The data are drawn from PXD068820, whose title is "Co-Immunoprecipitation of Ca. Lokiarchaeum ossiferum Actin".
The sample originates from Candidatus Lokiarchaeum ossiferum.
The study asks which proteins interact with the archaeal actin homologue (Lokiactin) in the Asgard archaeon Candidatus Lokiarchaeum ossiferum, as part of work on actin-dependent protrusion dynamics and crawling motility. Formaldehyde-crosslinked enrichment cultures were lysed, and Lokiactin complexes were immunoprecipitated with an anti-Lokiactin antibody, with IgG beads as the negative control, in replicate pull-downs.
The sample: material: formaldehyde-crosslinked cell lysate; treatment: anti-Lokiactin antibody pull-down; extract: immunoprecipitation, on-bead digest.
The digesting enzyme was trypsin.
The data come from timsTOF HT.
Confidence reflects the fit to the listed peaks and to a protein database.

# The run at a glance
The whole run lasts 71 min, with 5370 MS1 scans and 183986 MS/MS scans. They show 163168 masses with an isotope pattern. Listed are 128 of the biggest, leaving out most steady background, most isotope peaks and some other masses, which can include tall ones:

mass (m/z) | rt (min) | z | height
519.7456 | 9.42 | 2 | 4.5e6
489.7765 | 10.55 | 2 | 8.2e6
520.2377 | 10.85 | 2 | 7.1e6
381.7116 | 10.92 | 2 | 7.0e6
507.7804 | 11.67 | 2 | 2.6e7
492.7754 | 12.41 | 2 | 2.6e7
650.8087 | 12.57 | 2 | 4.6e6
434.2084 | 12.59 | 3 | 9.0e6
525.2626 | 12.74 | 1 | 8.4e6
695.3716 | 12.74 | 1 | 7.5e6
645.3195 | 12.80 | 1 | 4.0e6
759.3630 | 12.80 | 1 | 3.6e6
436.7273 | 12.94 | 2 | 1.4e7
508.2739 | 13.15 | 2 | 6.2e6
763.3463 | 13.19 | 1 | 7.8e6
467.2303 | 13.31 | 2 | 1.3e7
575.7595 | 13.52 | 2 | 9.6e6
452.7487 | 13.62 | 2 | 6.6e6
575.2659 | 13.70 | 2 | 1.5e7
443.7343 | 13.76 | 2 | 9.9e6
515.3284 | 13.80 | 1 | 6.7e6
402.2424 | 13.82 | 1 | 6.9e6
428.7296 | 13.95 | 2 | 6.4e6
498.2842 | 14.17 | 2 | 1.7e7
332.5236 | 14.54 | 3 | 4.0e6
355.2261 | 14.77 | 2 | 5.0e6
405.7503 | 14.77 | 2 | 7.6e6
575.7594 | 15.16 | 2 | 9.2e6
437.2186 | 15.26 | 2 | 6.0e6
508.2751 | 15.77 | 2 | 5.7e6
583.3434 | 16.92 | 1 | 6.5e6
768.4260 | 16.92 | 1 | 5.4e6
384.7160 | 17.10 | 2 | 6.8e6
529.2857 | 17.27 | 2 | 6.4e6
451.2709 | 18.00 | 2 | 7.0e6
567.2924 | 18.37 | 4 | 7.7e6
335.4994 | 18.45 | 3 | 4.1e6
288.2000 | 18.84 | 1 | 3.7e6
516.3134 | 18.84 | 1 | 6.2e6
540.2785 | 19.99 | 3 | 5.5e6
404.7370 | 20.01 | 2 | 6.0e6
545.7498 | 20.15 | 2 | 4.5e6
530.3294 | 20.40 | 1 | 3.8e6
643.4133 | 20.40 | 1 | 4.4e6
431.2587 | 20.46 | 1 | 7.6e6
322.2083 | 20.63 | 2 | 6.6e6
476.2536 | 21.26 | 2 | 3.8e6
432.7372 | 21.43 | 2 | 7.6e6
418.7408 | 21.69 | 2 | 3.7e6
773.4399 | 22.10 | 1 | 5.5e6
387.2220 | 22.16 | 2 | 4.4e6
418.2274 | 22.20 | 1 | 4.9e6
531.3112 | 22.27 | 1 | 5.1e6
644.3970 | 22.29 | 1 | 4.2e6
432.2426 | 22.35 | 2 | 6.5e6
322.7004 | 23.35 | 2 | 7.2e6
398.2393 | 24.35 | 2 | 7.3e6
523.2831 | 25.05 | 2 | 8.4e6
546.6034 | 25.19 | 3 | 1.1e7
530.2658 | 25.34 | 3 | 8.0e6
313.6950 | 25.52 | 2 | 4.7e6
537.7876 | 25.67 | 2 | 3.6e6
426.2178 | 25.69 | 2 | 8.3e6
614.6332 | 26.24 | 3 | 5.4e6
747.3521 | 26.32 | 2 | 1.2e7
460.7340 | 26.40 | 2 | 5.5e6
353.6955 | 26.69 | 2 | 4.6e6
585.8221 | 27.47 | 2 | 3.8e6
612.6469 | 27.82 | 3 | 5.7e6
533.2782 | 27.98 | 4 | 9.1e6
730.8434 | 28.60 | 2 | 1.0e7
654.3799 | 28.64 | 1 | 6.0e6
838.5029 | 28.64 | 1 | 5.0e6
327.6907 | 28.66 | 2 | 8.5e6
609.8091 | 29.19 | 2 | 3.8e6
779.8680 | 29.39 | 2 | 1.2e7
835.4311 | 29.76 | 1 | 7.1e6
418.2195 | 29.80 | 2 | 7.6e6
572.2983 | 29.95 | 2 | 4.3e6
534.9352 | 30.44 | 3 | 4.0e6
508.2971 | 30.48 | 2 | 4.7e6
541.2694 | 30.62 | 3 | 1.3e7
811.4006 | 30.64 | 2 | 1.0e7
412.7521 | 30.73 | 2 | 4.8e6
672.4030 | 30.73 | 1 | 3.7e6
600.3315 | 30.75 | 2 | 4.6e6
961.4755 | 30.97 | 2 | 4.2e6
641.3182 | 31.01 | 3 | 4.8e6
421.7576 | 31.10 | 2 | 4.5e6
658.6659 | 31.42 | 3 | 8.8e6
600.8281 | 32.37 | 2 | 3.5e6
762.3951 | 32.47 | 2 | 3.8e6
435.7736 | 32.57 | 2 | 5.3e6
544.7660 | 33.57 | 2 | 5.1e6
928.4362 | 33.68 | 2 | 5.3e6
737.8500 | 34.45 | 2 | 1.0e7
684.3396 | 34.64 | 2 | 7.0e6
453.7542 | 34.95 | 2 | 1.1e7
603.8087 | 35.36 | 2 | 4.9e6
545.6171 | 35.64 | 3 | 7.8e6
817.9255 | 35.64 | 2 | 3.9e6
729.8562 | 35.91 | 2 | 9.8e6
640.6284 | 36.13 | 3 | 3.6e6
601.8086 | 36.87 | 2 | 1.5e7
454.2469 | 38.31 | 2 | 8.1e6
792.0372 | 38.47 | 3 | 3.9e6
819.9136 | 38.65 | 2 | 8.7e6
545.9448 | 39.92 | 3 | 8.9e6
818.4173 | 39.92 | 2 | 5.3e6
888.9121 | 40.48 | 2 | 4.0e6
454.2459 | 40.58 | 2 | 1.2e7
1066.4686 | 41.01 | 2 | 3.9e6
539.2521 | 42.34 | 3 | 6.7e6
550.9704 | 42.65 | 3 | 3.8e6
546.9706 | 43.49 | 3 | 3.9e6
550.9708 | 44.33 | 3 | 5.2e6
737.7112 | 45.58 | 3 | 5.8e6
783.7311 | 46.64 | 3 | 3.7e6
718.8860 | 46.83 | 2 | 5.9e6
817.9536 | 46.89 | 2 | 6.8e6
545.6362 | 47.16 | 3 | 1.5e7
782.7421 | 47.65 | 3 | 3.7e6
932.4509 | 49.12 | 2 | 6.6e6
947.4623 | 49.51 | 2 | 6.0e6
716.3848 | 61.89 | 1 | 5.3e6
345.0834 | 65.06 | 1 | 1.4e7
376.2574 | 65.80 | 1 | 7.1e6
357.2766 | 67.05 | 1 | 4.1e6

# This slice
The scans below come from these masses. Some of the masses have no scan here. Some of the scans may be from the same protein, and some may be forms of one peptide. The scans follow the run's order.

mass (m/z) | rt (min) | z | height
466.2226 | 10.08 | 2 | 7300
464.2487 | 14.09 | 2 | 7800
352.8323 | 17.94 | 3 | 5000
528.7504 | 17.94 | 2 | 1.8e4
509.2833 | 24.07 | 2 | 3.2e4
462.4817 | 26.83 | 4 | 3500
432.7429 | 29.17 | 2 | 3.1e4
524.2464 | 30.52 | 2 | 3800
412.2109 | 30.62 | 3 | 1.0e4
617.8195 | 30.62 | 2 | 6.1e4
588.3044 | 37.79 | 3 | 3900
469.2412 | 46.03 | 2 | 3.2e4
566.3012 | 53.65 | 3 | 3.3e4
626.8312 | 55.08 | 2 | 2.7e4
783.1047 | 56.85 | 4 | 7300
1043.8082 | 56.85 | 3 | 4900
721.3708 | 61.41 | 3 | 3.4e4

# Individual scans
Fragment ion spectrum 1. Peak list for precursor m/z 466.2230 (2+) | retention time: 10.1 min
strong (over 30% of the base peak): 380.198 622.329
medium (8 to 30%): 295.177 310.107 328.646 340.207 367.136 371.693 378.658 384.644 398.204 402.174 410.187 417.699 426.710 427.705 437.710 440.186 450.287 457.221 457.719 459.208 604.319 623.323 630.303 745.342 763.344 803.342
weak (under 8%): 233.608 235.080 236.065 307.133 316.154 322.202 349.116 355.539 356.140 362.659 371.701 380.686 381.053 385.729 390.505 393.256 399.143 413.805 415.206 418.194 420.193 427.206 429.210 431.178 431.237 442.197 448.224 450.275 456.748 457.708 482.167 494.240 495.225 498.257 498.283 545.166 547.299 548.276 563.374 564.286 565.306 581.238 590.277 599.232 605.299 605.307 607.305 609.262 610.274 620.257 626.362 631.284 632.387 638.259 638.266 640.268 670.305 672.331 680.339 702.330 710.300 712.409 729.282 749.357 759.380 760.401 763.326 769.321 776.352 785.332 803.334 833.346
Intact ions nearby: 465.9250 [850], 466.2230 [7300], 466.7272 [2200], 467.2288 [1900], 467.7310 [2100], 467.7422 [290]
Fragment assignments: [(450.287, "y3 +RFK"), (565.306, "y4 +D"), (622.329, "y5 +G"), (759.380, "y6 +H"), (380.198, "y6^2+"), (437.710, "y7^2+ +D"), (367.136, "b4"), (482.167, "b5 +D"), (638.266, "b6 +R"), (785.332, "b7 +F"), (547.299, "y4-H2O"), (548.276, "y4-NH3"), (604.319, "y5-H2O"), (605.307, "y5-NH3"), (620.257, "b6-H2O"), (457.221, "prec-H2O^2+"), (457.708, "prec-NH3^2+"), (457.719, "prec-H2O^2+ 13C")]
Best candidate: GDHGDRFK
Match probability: 0.99

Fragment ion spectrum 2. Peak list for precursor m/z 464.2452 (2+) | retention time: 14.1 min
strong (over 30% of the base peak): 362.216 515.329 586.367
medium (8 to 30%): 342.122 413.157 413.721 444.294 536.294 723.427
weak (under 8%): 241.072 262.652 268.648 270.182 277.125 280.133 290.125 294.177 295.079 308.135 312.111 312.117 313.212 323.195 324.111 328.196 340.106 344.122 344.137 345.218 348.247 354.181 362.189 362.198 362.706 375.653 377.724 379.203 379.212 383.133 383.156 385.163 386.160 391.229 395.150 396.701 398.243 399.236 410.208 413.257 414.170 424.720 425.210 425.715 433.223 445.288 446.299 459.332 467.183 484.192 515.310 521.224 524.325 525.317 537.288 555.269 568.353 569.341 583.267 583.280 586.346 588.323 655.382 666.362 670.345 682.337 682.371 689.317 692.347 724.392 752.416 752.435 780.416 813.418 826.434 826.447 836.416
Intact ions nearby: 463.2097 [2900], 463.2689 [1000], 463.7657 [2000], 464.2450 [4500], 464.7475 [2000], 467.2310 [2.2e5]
Fragment assignments: [(444.294, "y4"), (515.329, "y5 +A"), (586.367, "y6 +A"), (723.427, "y7 +H"), (362.216, "y7^2+"), (826.434, "y8 +C"), (413.721, "y8^2+"), (342.122, "b3 +TCH"), (413.157, "b4 +A"), (484.192, "b5 +A"), (583.267, "b6 +V"), (682.337, "b7 +V"), (328.196, "y3-NH3"), (569.341, "y6-NH3"), (324.111, "b3-H2O"), (395.150, "b4-H2O"), (385.163, "a4"), (555.269, "a6"), (270.182, "internal AVV"), (312.111, "internal CHA")]
Best candidate: TCHAAVVAR
Match probability: 0.99

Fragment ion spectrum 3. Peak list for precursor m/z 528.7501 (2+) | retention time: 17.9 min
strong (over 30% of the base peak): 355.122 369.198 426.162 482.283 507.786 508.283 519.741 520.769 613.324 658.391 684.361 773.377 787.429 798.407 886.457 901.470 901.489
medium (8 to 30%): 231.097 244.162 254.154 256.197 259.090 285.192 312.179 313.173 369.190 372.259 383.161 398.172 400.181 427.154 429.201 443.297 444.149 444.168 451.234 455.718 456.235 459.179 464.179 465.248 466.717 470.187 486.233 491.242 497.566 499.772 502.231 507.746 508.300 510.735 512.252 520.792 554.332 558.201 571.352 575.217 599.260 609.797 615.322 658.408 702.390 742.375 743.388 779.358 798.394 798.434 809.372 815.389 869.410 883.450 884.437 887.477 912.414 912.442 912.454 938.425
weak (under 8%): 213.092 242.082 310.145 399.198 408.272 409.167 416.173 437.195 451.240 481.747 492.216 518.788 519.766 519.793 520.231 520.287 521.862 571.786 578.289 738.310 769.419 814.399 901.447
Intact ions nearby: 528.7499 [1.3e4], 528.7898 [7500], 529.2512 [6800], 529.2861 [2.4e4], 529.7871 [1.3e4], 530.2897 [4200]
Fragment assignments: [(312.179, "y2 +HR"), (369.198, "y3 +G"), (482.283, "y4 +L"), (613.324, "y5 +M"), (684.361, "y6 +A"), (798.407, "y7 +N"), (259.090, "b2 +EE"), (444.168, "b4 +NA"), (575.217, "b5 +M"), (455.718, "y8-NH3^2+"), (355.122, "b3-H2O"), (426.162, "b4-H2O"), (427.154, "b4-NH3"), (231.097, "a2"), (519.741, "prec-H2O^2+"), (520.231, "prec-NH3^2+")]
Best candidate: EENAMLGHR
Match probability: 0.99

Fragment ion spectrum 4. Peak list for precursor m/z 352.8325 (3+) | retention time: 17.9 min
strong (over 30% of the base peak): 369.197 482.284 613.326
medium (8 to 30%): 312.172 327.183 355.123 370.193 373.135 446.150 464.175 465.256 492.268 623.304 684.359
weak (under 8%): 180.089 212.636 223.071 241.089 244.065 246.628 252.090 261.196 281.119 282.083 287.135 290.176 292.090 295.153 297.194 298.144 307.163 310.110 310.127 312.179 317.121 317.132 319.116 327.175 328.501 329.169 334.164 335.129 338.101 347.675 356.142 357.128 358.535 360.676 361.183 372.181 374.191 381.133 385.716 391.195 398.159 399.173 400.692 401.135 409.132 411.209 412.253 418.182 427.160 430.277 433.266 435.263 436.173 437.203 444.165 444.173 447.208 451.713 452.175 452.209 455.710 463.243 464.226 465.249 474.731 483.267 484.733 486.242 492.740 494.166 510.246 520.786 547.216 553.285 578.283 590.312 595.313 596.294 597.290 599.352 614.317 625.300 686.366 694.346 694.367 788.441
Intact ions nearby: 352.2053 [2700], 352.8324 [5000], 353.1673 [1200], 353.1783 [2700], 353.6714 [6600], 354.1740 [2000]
The same neutral mass as scan 3, in a different charge state and at about the same time. Shared peaks include that scan's b4, y2, y3, y4, y5 and y6.
Fragment assignments: [(312.179, "y2 +HR"), (369.197, "y3 +G"), (482.284, "y4 +L"), (613.326, "y5 +M"), (307.163, "y5^2+"), (684.359, "y6 +A"), (464.226, "y8^2+ +EN"), (373.135, "b3 +EEN"), (444.173, "b4 +A"), (295.153, "y2-NH3"), (465.256, "y4-NH3"), (596.294, "y5-NH3"), (334.164, "y6-NH3^2+"), (391.195, "y7-NH3^2+"), (455.710, "y8-NH3^2+"), (355.123, "b3-H2O")]
Best candidate: EENAMLGHR
Match probability: 0.99

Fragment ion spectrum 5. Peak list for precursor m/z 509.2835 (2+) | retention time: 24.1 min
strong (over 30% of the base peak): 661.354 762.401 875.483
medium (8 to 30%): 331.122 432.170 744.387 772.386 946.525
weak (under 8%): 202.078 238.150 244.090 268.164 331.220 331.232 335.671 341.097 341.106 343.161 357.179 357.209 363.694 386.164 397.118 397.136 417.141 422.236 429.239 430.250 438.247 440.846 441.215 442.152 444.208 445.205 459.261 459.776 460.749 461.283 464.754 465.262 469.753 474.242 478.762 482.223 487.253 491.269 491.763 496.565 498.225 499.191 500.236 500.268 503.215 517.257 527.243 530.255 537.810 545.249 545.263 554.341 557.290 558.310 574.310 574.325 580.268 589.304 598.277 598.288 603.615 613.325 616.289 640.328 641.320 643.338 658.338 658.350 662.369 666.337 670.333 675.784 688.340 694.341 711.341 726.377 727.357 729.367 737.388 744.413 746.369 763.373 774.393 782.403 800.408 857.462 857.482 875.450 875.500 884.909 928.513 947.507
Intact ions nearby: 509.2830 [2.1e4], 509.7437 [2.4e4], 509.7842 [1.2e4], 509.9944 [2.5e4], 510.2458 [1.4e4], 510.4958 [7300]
Fragment assignments: [(331.232, "y3 +IAK"), (574.325, "y5 +NE"), (661.354, "y6 +S"), (762.401, "y7 +T"), (875.483, "y8 +L"), (438.247, "y8^2+"), (946.525, "y9 +A"), (357.209, "b4"), (800.408, "b8"), (557.290, "y5-NH3"), (643.338, "y6-H2O"), (744.387, "y7-H2O"), (857.482, "y8-H2O"), (429.239, "y8-H2O^2+"), (928.513, "y9-H2O"), (464.754, "y9-H2O^2+"), (238.150, "b3-H2O"), (782.403, "b8-H2O"), (500.268, "prec-H2O^2+"), (357.179, "internal NEI"), (432.170, "internal TSNE"), (444.208, "internal SNEI")]
Best candidate: AALTSNEIAK
Match probability: 0.99

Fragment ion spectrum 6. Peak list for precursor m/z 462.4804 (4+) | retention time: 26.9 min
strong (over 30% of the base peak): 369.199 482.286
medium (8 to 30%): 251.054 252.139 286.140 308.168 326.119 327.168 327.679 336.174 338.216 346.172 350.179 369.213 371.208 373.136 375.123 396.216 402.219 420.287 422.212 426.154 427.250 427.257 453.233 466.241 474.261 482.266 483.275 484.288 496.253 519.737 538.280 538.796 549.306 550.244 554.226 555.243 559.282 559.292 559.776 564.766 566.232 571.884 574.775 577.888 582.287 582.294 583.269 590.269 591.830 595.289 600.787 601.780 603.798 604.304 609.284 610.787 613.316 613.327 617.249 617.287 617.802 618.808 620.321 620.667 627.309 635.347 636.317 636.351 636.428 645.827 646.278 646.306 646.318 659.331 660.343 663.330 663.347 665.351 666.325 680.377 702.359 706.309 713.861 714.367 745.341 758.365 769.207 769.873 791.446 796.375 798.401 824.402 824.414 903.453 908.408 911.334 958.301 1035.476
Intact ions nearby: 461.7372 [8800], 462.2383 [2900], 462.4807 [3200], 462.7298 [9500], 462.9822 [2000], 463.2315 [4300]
Against scan 3, this peptide measures about 790.41 Da heavier. The peaks in common include that scan's y3, y4, y5 and y7.
Fragment assignments: [(369.199, "y3 +GHR"), (482.286, "y4 +L"), (613.327, "y5 +M"), (798.401, "y7 +NA"), (713.861, "y12^2+"), (550.244, "b4"), (663.330, "b5 +L"), (396.216, "b6^2+ +K"), (582.287, "b9^2+ +EEN"), (617.802, "b10^2+ +A"), (519.737, "y9-H2O^2+"), (769.873, "y13-NH3^2+"), (646.306, "b5-NH3"), (903.453, "b7-NH3"), (609.284, "b10-NH3^2+"), (373.136, "internal EEN"), (714.367, "y12^2+ 13C")]
Best candidate: KYEELKEENAMLGHR
Match probability: 0.99

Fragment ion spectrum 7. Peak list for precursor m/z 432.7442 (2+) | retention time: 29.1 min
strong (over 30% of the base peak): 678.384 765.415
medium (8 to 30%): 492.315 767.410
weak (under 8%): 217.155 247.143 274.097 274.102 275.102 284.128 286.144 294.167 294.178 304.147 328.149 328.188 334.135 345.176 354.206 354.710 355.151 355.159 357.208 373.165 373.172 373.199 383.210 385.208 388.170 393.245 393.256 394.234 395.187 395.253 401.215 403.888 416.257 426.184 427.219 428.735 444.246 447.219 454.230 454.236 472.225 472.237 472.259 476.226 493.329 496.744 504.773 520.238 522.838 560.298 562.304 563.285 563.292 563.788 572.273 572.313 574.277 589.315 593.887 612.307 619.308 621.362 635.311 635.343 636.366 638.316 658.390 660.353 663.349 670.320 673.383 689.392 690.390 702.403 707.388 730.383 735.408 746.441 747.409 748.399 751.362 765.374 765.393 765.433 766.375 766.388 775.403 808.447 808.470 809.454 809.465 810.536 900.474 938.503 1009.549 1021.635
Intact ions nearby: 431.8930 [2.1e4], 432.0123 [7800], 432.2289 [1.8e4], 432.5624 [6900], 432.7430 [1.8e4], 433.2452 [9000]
Fragment assignments: [(294.178, "y2 +FK"), (393.245, "y3 +V"), (492.315, "y4 +V"), (621.362, "y5 +E"), (678.384, "y6 +G"), (765.415, "y7 +S"), (383.210, "y7^2+"), (373.172, "b4"), (472.237, "b5 +V"), (747.409, "y7-H2O"), (748.399, "y7-NH3"), (355.159, "b4-H2O"), (454.230, "b5-H2O"), (345.176, "a4"), (444.246, "a5"), (247.143, "internal VF"), (274.102, "internal SGE"), (328.188, "internal EVV"), (385.208, "internal GEVV")]
Best candidate: VSGEVVFK
Match probability: 0.99

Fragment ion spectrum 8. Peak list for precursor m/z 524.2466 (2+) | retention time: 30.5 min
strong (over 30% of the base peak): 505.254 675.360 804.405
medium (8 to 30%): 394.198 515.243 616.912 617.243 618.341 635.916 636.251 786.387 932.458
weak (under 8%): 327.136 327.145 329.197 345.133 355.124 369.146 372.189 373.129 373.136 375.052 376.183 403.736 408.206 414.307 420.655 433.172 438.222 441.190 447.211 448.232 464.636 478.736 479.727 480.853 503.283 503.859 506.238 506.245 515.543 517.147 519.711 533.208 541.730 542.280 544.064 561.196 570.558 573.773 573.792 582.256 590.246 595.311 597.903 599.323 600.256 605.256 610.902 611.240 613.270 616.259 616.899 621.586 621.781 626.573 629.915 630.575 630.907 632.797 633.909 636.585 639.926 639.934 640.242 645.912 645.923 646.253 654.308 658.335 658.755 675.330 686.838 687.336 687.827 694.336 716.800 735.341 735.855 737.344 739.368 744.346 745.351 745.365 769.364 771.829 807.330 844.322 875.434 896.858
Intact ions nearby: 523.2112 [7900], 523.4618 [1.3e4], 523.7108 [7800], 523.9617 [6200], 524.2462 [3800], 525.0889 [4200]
Fragment assignments: [(448.232, "y3 +LC[+57.0215]R"), (505.254, "y4 +G"), (618.341, "y5 +I"), (675.360, "y6 +G"), (804.405, "y7 +E"), (875.434, "y8 +A"), (438.222, "y8^2+"), (932.458, "y9 +G"), (373.136, "b4"), (600.256, "b7 +GIG"), (658.335, "y6-NH3"), (786.387, "y7-H2O"), (394.198, "y7-NH3^2+"), (355.124, "b4-H2O"), (582.256, "b7-H2O"), (515.243, "prec-H2O^2+")]
Best candidate: N[+0.9840]GAEGIGLC[+57.0215]R
Match probability: 0.99

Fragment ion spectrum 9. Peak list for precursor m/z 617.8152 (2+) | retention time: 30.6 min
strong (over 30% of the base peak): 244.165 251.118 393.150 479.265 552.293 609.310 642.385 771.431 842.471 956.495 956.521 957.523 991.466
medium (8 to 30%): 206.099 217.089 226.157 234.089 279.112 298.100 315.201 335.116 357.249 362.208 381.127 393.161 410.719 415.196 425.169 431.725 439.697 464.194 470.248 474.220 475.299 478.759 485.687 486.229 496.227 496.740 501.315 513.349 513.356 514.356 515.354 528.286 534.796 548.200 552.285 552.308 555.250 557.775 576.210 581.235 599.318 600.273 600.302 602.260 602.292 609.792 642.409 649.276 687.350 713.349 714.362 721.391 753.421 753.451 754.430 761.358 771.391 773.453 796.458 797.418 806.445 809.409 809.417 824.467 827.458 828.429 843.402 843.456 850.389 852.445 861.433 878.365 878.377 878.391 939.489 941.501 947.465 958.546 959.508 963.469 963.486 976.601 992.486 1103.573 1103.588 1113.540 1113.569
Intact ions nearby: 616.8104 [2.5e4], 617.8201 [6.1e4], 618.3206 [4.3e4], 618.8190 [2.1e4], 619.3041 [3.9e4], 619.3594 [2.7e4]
Fragment assignments: [(244.165, "y2 +PK"), (357.249, "y3 +L"), (513.349, "y4 +R"), (642.385, "y5 +E"), (771.431, "y6 +E"), (842.471, "y7 +A"), (956.521, "y8 +N"), (478.759, "y8^2+"), (1103.588, "y9 +F"), (552.293, "y9^2+"), (279.112, "b2 +MF"), (393.161, "b3 +N"), (464.194, "b4 +A"), (878.377, "b7 +EER"), (439.697, "b7^2+"), (991.466, "b8 +L"), (753.421, "y6-H2O"), (824.467, "y7-H2O"), (939.489, "y8-NH3"), (470.248, "y8-NH3^2+"), (576.210, "b5-NH3"), (251.118, "a2"), (850.389, "a7"), (963.469, "a8"), (609.310, "prec-NH3^2+"), (415.196, "internal EER"), (486.229, "internal AEER"), (957.523, "y8 13C")]
Best candidate: MFNAEERLPK
Match probability: 0.99

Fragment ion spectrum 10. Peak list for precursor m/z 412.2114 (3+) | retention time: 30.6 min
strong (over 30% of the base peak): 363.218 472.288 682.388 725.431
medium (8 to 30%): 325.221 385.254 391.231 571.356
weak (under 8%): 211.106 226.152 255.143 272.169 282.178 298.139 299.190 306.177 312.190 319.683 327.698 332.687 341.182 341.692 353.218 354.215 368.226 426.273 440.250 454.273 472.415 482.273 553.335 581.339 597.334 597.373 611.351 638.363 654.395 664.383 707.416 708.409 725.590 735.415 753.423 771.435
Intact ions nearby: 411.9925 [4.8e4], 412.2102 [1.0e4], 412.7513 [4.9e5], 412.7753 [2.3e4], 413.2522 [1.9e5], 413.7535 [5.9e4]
Fragment assignments: [(771.435, "y6"), (753.423, "y6-H2O")]
Best candidate: MFNAEERLPK
Match probability: 0.60
Not ruled out: none of these (0.40)

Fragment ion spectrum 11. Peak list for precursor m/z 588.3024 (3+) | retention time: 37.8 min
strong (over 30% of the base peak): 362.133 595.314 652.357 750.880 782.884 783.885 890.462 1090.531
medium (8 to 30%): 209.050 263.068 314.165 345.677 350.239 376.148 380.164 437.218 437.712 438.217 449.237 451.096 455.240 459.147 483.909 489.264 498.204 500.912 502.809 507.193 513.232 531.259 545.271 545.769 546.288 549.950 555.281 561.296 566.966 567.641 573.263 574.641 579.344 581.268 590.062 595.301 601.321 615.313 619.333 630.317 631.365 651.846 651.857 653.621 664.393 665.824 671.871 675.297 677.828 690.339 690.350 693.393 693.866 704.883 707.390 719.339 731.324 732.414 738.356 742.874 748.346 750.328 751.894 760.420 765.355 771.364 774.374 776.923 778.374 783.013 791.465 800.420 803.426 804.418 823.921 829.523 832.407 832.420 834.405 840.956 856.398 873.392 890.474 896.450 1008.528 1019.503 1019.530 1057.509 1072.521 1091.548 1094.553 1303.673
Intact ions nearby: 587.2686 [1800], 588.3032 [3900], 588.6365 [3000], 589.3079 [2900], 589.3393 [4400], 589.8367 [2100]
Fragment assignments: [(561.296, "y4"), (690.339, "y5 +E"), (345.677, "y5^2+"), (803.426, "y6 +L"), (890.462, "y7 +S"), (1019.503, "y8 +E"), (1090.531, "y9 +A"), (545.769, "y9^2+"), (595.301, "y10^2+ +V"), (651.846, "y11^2+ +I"), (483.909, "y12^3+ +M[+15.9949]"), (782.884, "y13^2+ +D"), (832.420, "y14^2+ +V"), (555.281, "y14^3+"), (314.165, "b3 +VVD"), (437.218, "y7-NH3^2+"), (1072.521, "y9-H2O"), (750.880, "y13-CH4SO^2+"), (774.374, "y13-NH3^2+"), (566.966, "prec-CH4SO^3+")]
Best candidate: VVDM[+15.9949]IVAESLEEREK
Match probability: 0.99

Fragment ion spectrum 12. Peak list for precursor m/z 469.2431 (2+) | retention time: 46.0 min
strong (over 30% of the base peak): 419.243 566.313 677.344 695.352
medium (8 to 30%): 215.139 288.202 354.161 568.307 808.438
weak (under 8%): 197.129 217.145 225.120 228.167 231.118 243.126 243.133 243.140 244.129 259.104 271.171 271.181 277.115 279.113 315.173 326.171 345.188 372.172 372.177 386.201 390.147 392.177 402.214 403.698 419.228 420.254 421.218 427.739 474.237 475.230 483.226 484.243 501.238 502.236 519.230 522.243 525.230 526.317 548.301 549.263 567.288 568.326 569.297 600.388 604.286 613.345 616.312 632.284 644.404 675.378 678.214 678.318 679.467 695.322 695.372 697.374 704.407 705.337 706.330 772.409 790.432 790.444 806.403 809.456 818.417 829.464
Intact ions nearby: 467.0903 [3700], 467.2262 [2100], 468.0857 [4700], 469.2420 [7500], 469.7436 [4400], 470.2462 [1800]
Fragment assignments: [(288.202, "y2 +IR"), (419.243, "y3 +M"), (566.313, "y4 +F"), (695.352, "y5 +E"), (808.438, "y6 +L"), (243.133, "b2 +EL"), (372.177, "b3 +E"), (271.181, "y2-NH3"), (402.214, "y3-NH3"), (548.301, "y4-H2O"), (677.344, "y5-H2O"), (678.318, "y5-NH3"), (790.432, "y6-H2O"), (225.120, "b2-H2O"), (354.161, "b3-H2O"), (501.238, "b4-H2O"), (632.284, "b5-H2O"), (215.139, "a2"), (279.113, "internal FM")]
Best candidate: ELEFMIR
Match probability: 0.99

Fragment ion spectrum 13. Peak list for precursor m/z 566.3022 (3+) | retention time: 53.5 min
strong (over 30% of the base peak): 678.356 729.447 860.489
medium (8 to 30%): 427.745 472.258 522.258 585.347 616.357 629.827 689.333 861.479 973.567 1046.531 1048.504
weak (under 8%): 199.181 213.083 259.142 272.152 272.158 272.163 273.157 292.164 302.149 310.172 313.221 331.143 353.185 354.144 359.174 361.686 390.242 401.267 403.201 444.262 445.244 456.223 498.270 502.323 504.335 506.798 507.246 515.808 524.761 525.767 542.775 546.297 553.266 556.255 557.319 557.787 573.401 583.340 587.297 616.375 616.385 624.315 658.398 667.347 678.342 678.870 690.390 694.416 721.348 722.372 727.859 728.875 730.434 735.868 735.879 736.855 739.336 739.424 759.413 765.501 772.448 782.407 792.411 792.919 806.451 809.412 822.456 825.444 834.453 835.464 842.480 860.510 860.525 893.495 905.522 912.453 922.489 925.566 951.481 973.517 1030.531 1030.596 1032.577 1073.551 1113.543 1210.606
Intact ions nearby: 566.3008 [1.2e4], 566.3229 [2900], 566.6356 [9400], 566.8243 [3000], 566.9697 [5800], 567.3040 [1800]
Fragment assignments: [(310.172, "y2 +YK"), (522.258, "y4 +PD"), (782.407, "y6 +FL"), (456.223, "y7^2+ +E"), (1048.504, "y8 +H"), (524.761, "y8^2+"), (629.827, "y10^2+ +PL"), (678.356, "y11^2+ +P"), (735.868, "y12^2+ +D"), (792.411, "y13^2+ +L"), (292.164, "y2-H2O"), (199.181, "a2"), (624.315, "internal PLHEF"), (792.919, "y13^2+ 13C")]
Best candidate: LLDPPLHEFLPDYK
Match probability: 0.99
Further peaks fit a co-eluting peptide: TGLMLNLLEK [z=2] - b3 272.163, b4 403.201, y4 502.323, y6 729.447, y7 860.489, y9 1030.596

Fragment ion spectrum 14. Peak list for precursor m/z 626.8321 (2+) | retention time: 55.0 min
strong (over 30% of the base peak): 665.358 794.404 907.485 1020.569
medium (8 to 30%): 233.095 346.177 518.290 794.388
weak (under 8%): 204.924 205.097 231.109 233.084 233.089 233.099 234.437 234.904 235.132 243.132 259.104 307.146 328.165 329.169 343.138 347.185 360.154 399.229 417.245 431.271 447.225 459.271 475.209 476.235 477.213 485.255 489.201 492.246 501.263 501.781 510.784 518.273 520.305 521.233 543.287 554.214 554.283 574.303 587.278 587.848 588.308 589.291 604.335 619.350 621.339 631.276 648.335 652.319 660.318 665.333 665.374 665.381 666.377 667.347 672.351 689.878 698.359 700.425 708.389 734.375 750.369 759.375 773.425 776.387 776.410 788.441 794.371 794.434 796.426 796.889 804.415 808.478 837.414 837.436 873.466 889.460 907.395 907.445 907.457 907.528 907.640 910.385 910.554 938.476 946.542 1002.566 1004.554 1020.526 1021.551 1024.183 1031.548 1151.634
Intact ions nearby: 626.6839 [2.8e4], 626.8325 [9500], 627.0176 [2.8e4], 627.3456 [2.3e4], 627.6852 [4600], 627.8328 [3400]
Fragment assignments: [(417.245, "y3 +ELR"), (518.290, "y4 +T"), (665.358, "y5 +F"), (794.404, "y6 +E"), (907.485, "y7 +I"), (1020.569, "y8 +L"), (510.784, "y8^2+"), (233.095, "b2 +TM"), (346.177, "b3 +L"), (459.271, "b4 +I"), (588.308, "b5 +E"), (399.229, "y3-H2O"), (501.263, "y4-NH3"), (648.335, "y5-NH3"), (776.387, "y6-H2O"), (1002.566, "y8-H2O"), (501.781, "y8-H2O^2+"), (328.165, "b3-H2O"), (205.097, "a2"), (431.271, "a4"), (243.132, "internal IE")]
Best candidate: TMLIEFTELR
Match probability: 0.99

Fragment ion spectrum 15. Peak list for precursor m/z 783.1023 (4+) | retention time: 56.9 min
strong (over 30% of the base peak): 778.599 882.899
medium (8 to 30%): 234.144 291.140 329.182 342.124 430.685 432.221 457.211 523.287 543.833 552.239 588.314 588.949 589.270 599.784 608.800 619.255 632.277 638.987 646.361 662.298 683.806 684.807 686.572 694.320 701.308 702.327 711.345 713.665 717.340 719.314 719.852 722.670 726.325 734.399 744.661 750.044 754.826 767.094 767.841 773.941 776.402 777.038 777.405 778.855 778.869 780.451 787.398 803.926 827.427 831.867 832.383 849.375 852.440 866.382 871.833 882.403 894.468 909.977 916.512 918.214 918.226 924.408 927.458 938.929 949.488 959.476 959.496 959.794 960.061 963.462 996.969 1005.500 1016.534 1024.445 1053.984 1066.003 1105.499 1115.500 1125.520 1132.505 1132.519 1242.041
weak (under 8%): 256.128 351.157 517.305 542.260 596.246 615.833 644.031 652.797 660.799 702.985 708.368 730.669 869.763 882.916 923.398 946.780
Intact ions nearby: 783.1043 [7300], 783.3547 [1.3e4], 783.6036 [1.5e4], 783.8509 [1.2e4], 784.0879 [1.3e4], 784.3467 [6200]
Fragment assignments: [(234.144, "y2 +SK"), (702.327, "y12^2+"), (767.841, "y13^2+ +M"), (831.867, "y14^2+ +Q"), (882.403, "y15^2+ +T"), (938.929, "y16^2+ +L"), (1132.505, "y20^2+"), (632.277, "b5"), (719.314, "b6 +S"), (866.382, "b7 +F"), (923.398, "b8 +G"), (1024.445, "b9 +T"), (683.806, "b12^2+ +NDL"), (701.308, "b6-H2O"), (351.157, "b6-H2O^2+"), (778.599, "prec-H2O^4+"), (778.855, "prec-NH3^4+")]
Best candidate: HAEFFSFGTNDLTQMTYGFSRDDVESK
Match probability: 0.90

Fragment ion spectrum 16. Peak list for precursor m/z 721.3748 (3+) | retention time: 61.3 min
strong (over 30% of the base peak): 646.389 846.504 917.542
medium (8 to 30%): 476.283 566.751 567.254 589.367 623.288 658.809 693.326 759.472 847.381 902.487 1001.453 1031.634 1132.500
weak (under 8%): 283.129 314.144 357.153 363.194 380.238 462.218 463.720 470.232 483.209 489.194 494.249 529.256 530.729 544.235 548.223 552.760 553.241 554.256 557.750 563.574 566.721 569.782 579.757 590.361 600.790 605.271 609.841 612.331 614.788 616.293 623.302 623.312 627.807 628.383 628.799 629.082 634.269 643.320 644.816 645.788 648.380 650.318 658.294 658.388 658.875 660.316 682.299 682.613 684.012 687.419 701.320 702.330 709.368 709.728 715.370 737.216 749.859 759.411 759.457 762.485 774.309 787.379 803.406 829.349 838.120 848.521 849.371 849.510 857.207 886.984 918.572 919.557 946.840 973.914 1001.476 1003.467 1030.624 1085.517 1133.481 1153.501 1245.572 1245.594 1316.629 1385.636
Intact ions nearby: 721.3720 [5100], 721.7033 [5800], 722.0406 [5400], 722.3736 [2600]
Fragment assignments: [(363.194, "y3 +TSR"), (476.283, "y4 +L"), (589.367, "y5 +I"), (646.389, "y6 +G"), (759.472, "y7 +I"), (380.238, "y7^2+"), (846.504, "y8 +S"), (917.542, "y9 +A"), (1030.624, "y10 +I"), (609.841, "y12^2+ +GM"), (847.381, "b7"), (1001.453, "b9 +PG"), (1132.500, "b10 +M"), (566.751, "b10^2+"), (1245.572, "b11 +I"), (623.288, "b11^2+"), (1316.629, "b12 +A"), (658.809, "b12^2+"), (702.330, "b13^2+ +S"), (787.379, "b15^2+ +IG"), (628.383, "y6-H2O"), (682.299, "b6-H2O"), (463.720, "b8-H2O^2+"), (557.750, "b10-H2O^2+"), (614.788, "b11-NH3^2+"), (1385.636, "b13-H2O"), (693.326, "b13-H2O^2+"), (749.859, "b14-H2O^2+"), (715.370, "prec-H2O^3+"), (489.194, "internal PEDF")]
Best candidate: ETKPEDFPGMIASIGILTSR
Match probability: 0.99

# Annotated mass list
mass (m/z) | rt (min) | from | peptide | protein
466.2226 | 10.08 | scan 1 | GDHGDRFK | pyruvate, phosphate dikinase (A0ABY6HRP1)
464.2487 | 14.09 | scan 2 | TCHAAVVAR | pyruvate, phosphate dikinase (A0ABY6HRP1)
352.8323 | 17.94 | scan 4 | EENAMLGHR | pyruvate, phosphate dikinase (A0ABY6HRP1)
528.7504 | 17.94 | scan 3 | EENAMLGHR | pyruvate, phosphate dikinase (A0ABY6HRP1)
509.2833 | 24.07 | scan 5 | AALTSNEIAK | pyruvate, phosphate dikinase (A0ABY6HRP1)
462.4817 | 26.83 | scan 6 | KYEELKEENAMLGHR | pyruvate, phosphate dikinase (A0ABY6HRP1)
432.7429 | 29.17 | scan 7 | VSGEVVFK | pyruvate, phosphate dikinase (A0ABY6HRP1)
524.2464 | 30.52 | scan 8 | N[+0.9840]GAEGIGLC[+57.0215]R | pyruvate, phosphate dikinase (A0ABY6HRP1)
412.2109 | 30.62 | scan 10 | MFNAEERLPK (uncertain) | pyruvate, phosphate dikinase (A0ABY6HRP1), if the peptide is right
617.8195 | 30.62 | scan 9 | MFNAEERLPK | pyruvate, phosphate dikinase (A0ABY6HRP1)
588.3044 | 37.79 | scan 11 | VVDM[+15.9949]IVAESLEEREK | pyruvate, phosphate dikinase (A0ABY6HRP1)
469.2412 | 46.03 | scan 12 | ELEFMIR | pyruvate, phosphate dikinase (A0ABY6HRP1)
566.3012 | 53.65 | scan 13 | LLDPPLHEFLPDYK | pyruvate, phosphate dikinase (A0ABY6HRP1)
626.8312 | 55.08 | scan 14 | TMLIEFTELR | pyruvate, phosphate dikinase (A0ABY6HRP1)
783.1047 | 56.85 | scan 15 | HAEFFSFGTNDLTQMTYGFSRDDVESK | pyruvate, phosphate dikinase (A0ABY6HRP1)
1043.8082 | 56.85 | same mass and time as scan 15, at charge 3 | HAEFFSFGTNDLTQMTYGFSRDDVESK | pyruvate, phosphate dikinase (A0ABY6HRP1)
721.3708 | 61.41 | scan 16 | ETKPEDFPGMIASIGILTSR | pyruvate, phosphate dikinase (A0ABY6HRP1)

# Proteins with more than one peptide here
- Scans 1, 2, 3, 4, 5, 6, 7, 8, 9, 11, 12, 13, 14, 15 and 16: 14 peptides of pyruvate, phosphate dikinase (NEF87_001511, A0ABY6HRP1). These scans cover residues 432-451, 455-463, 487-494, 555-564, 568-592, 621-644, 647-676 and 761-797 of its 894 residues. Scan 10 may belong here too.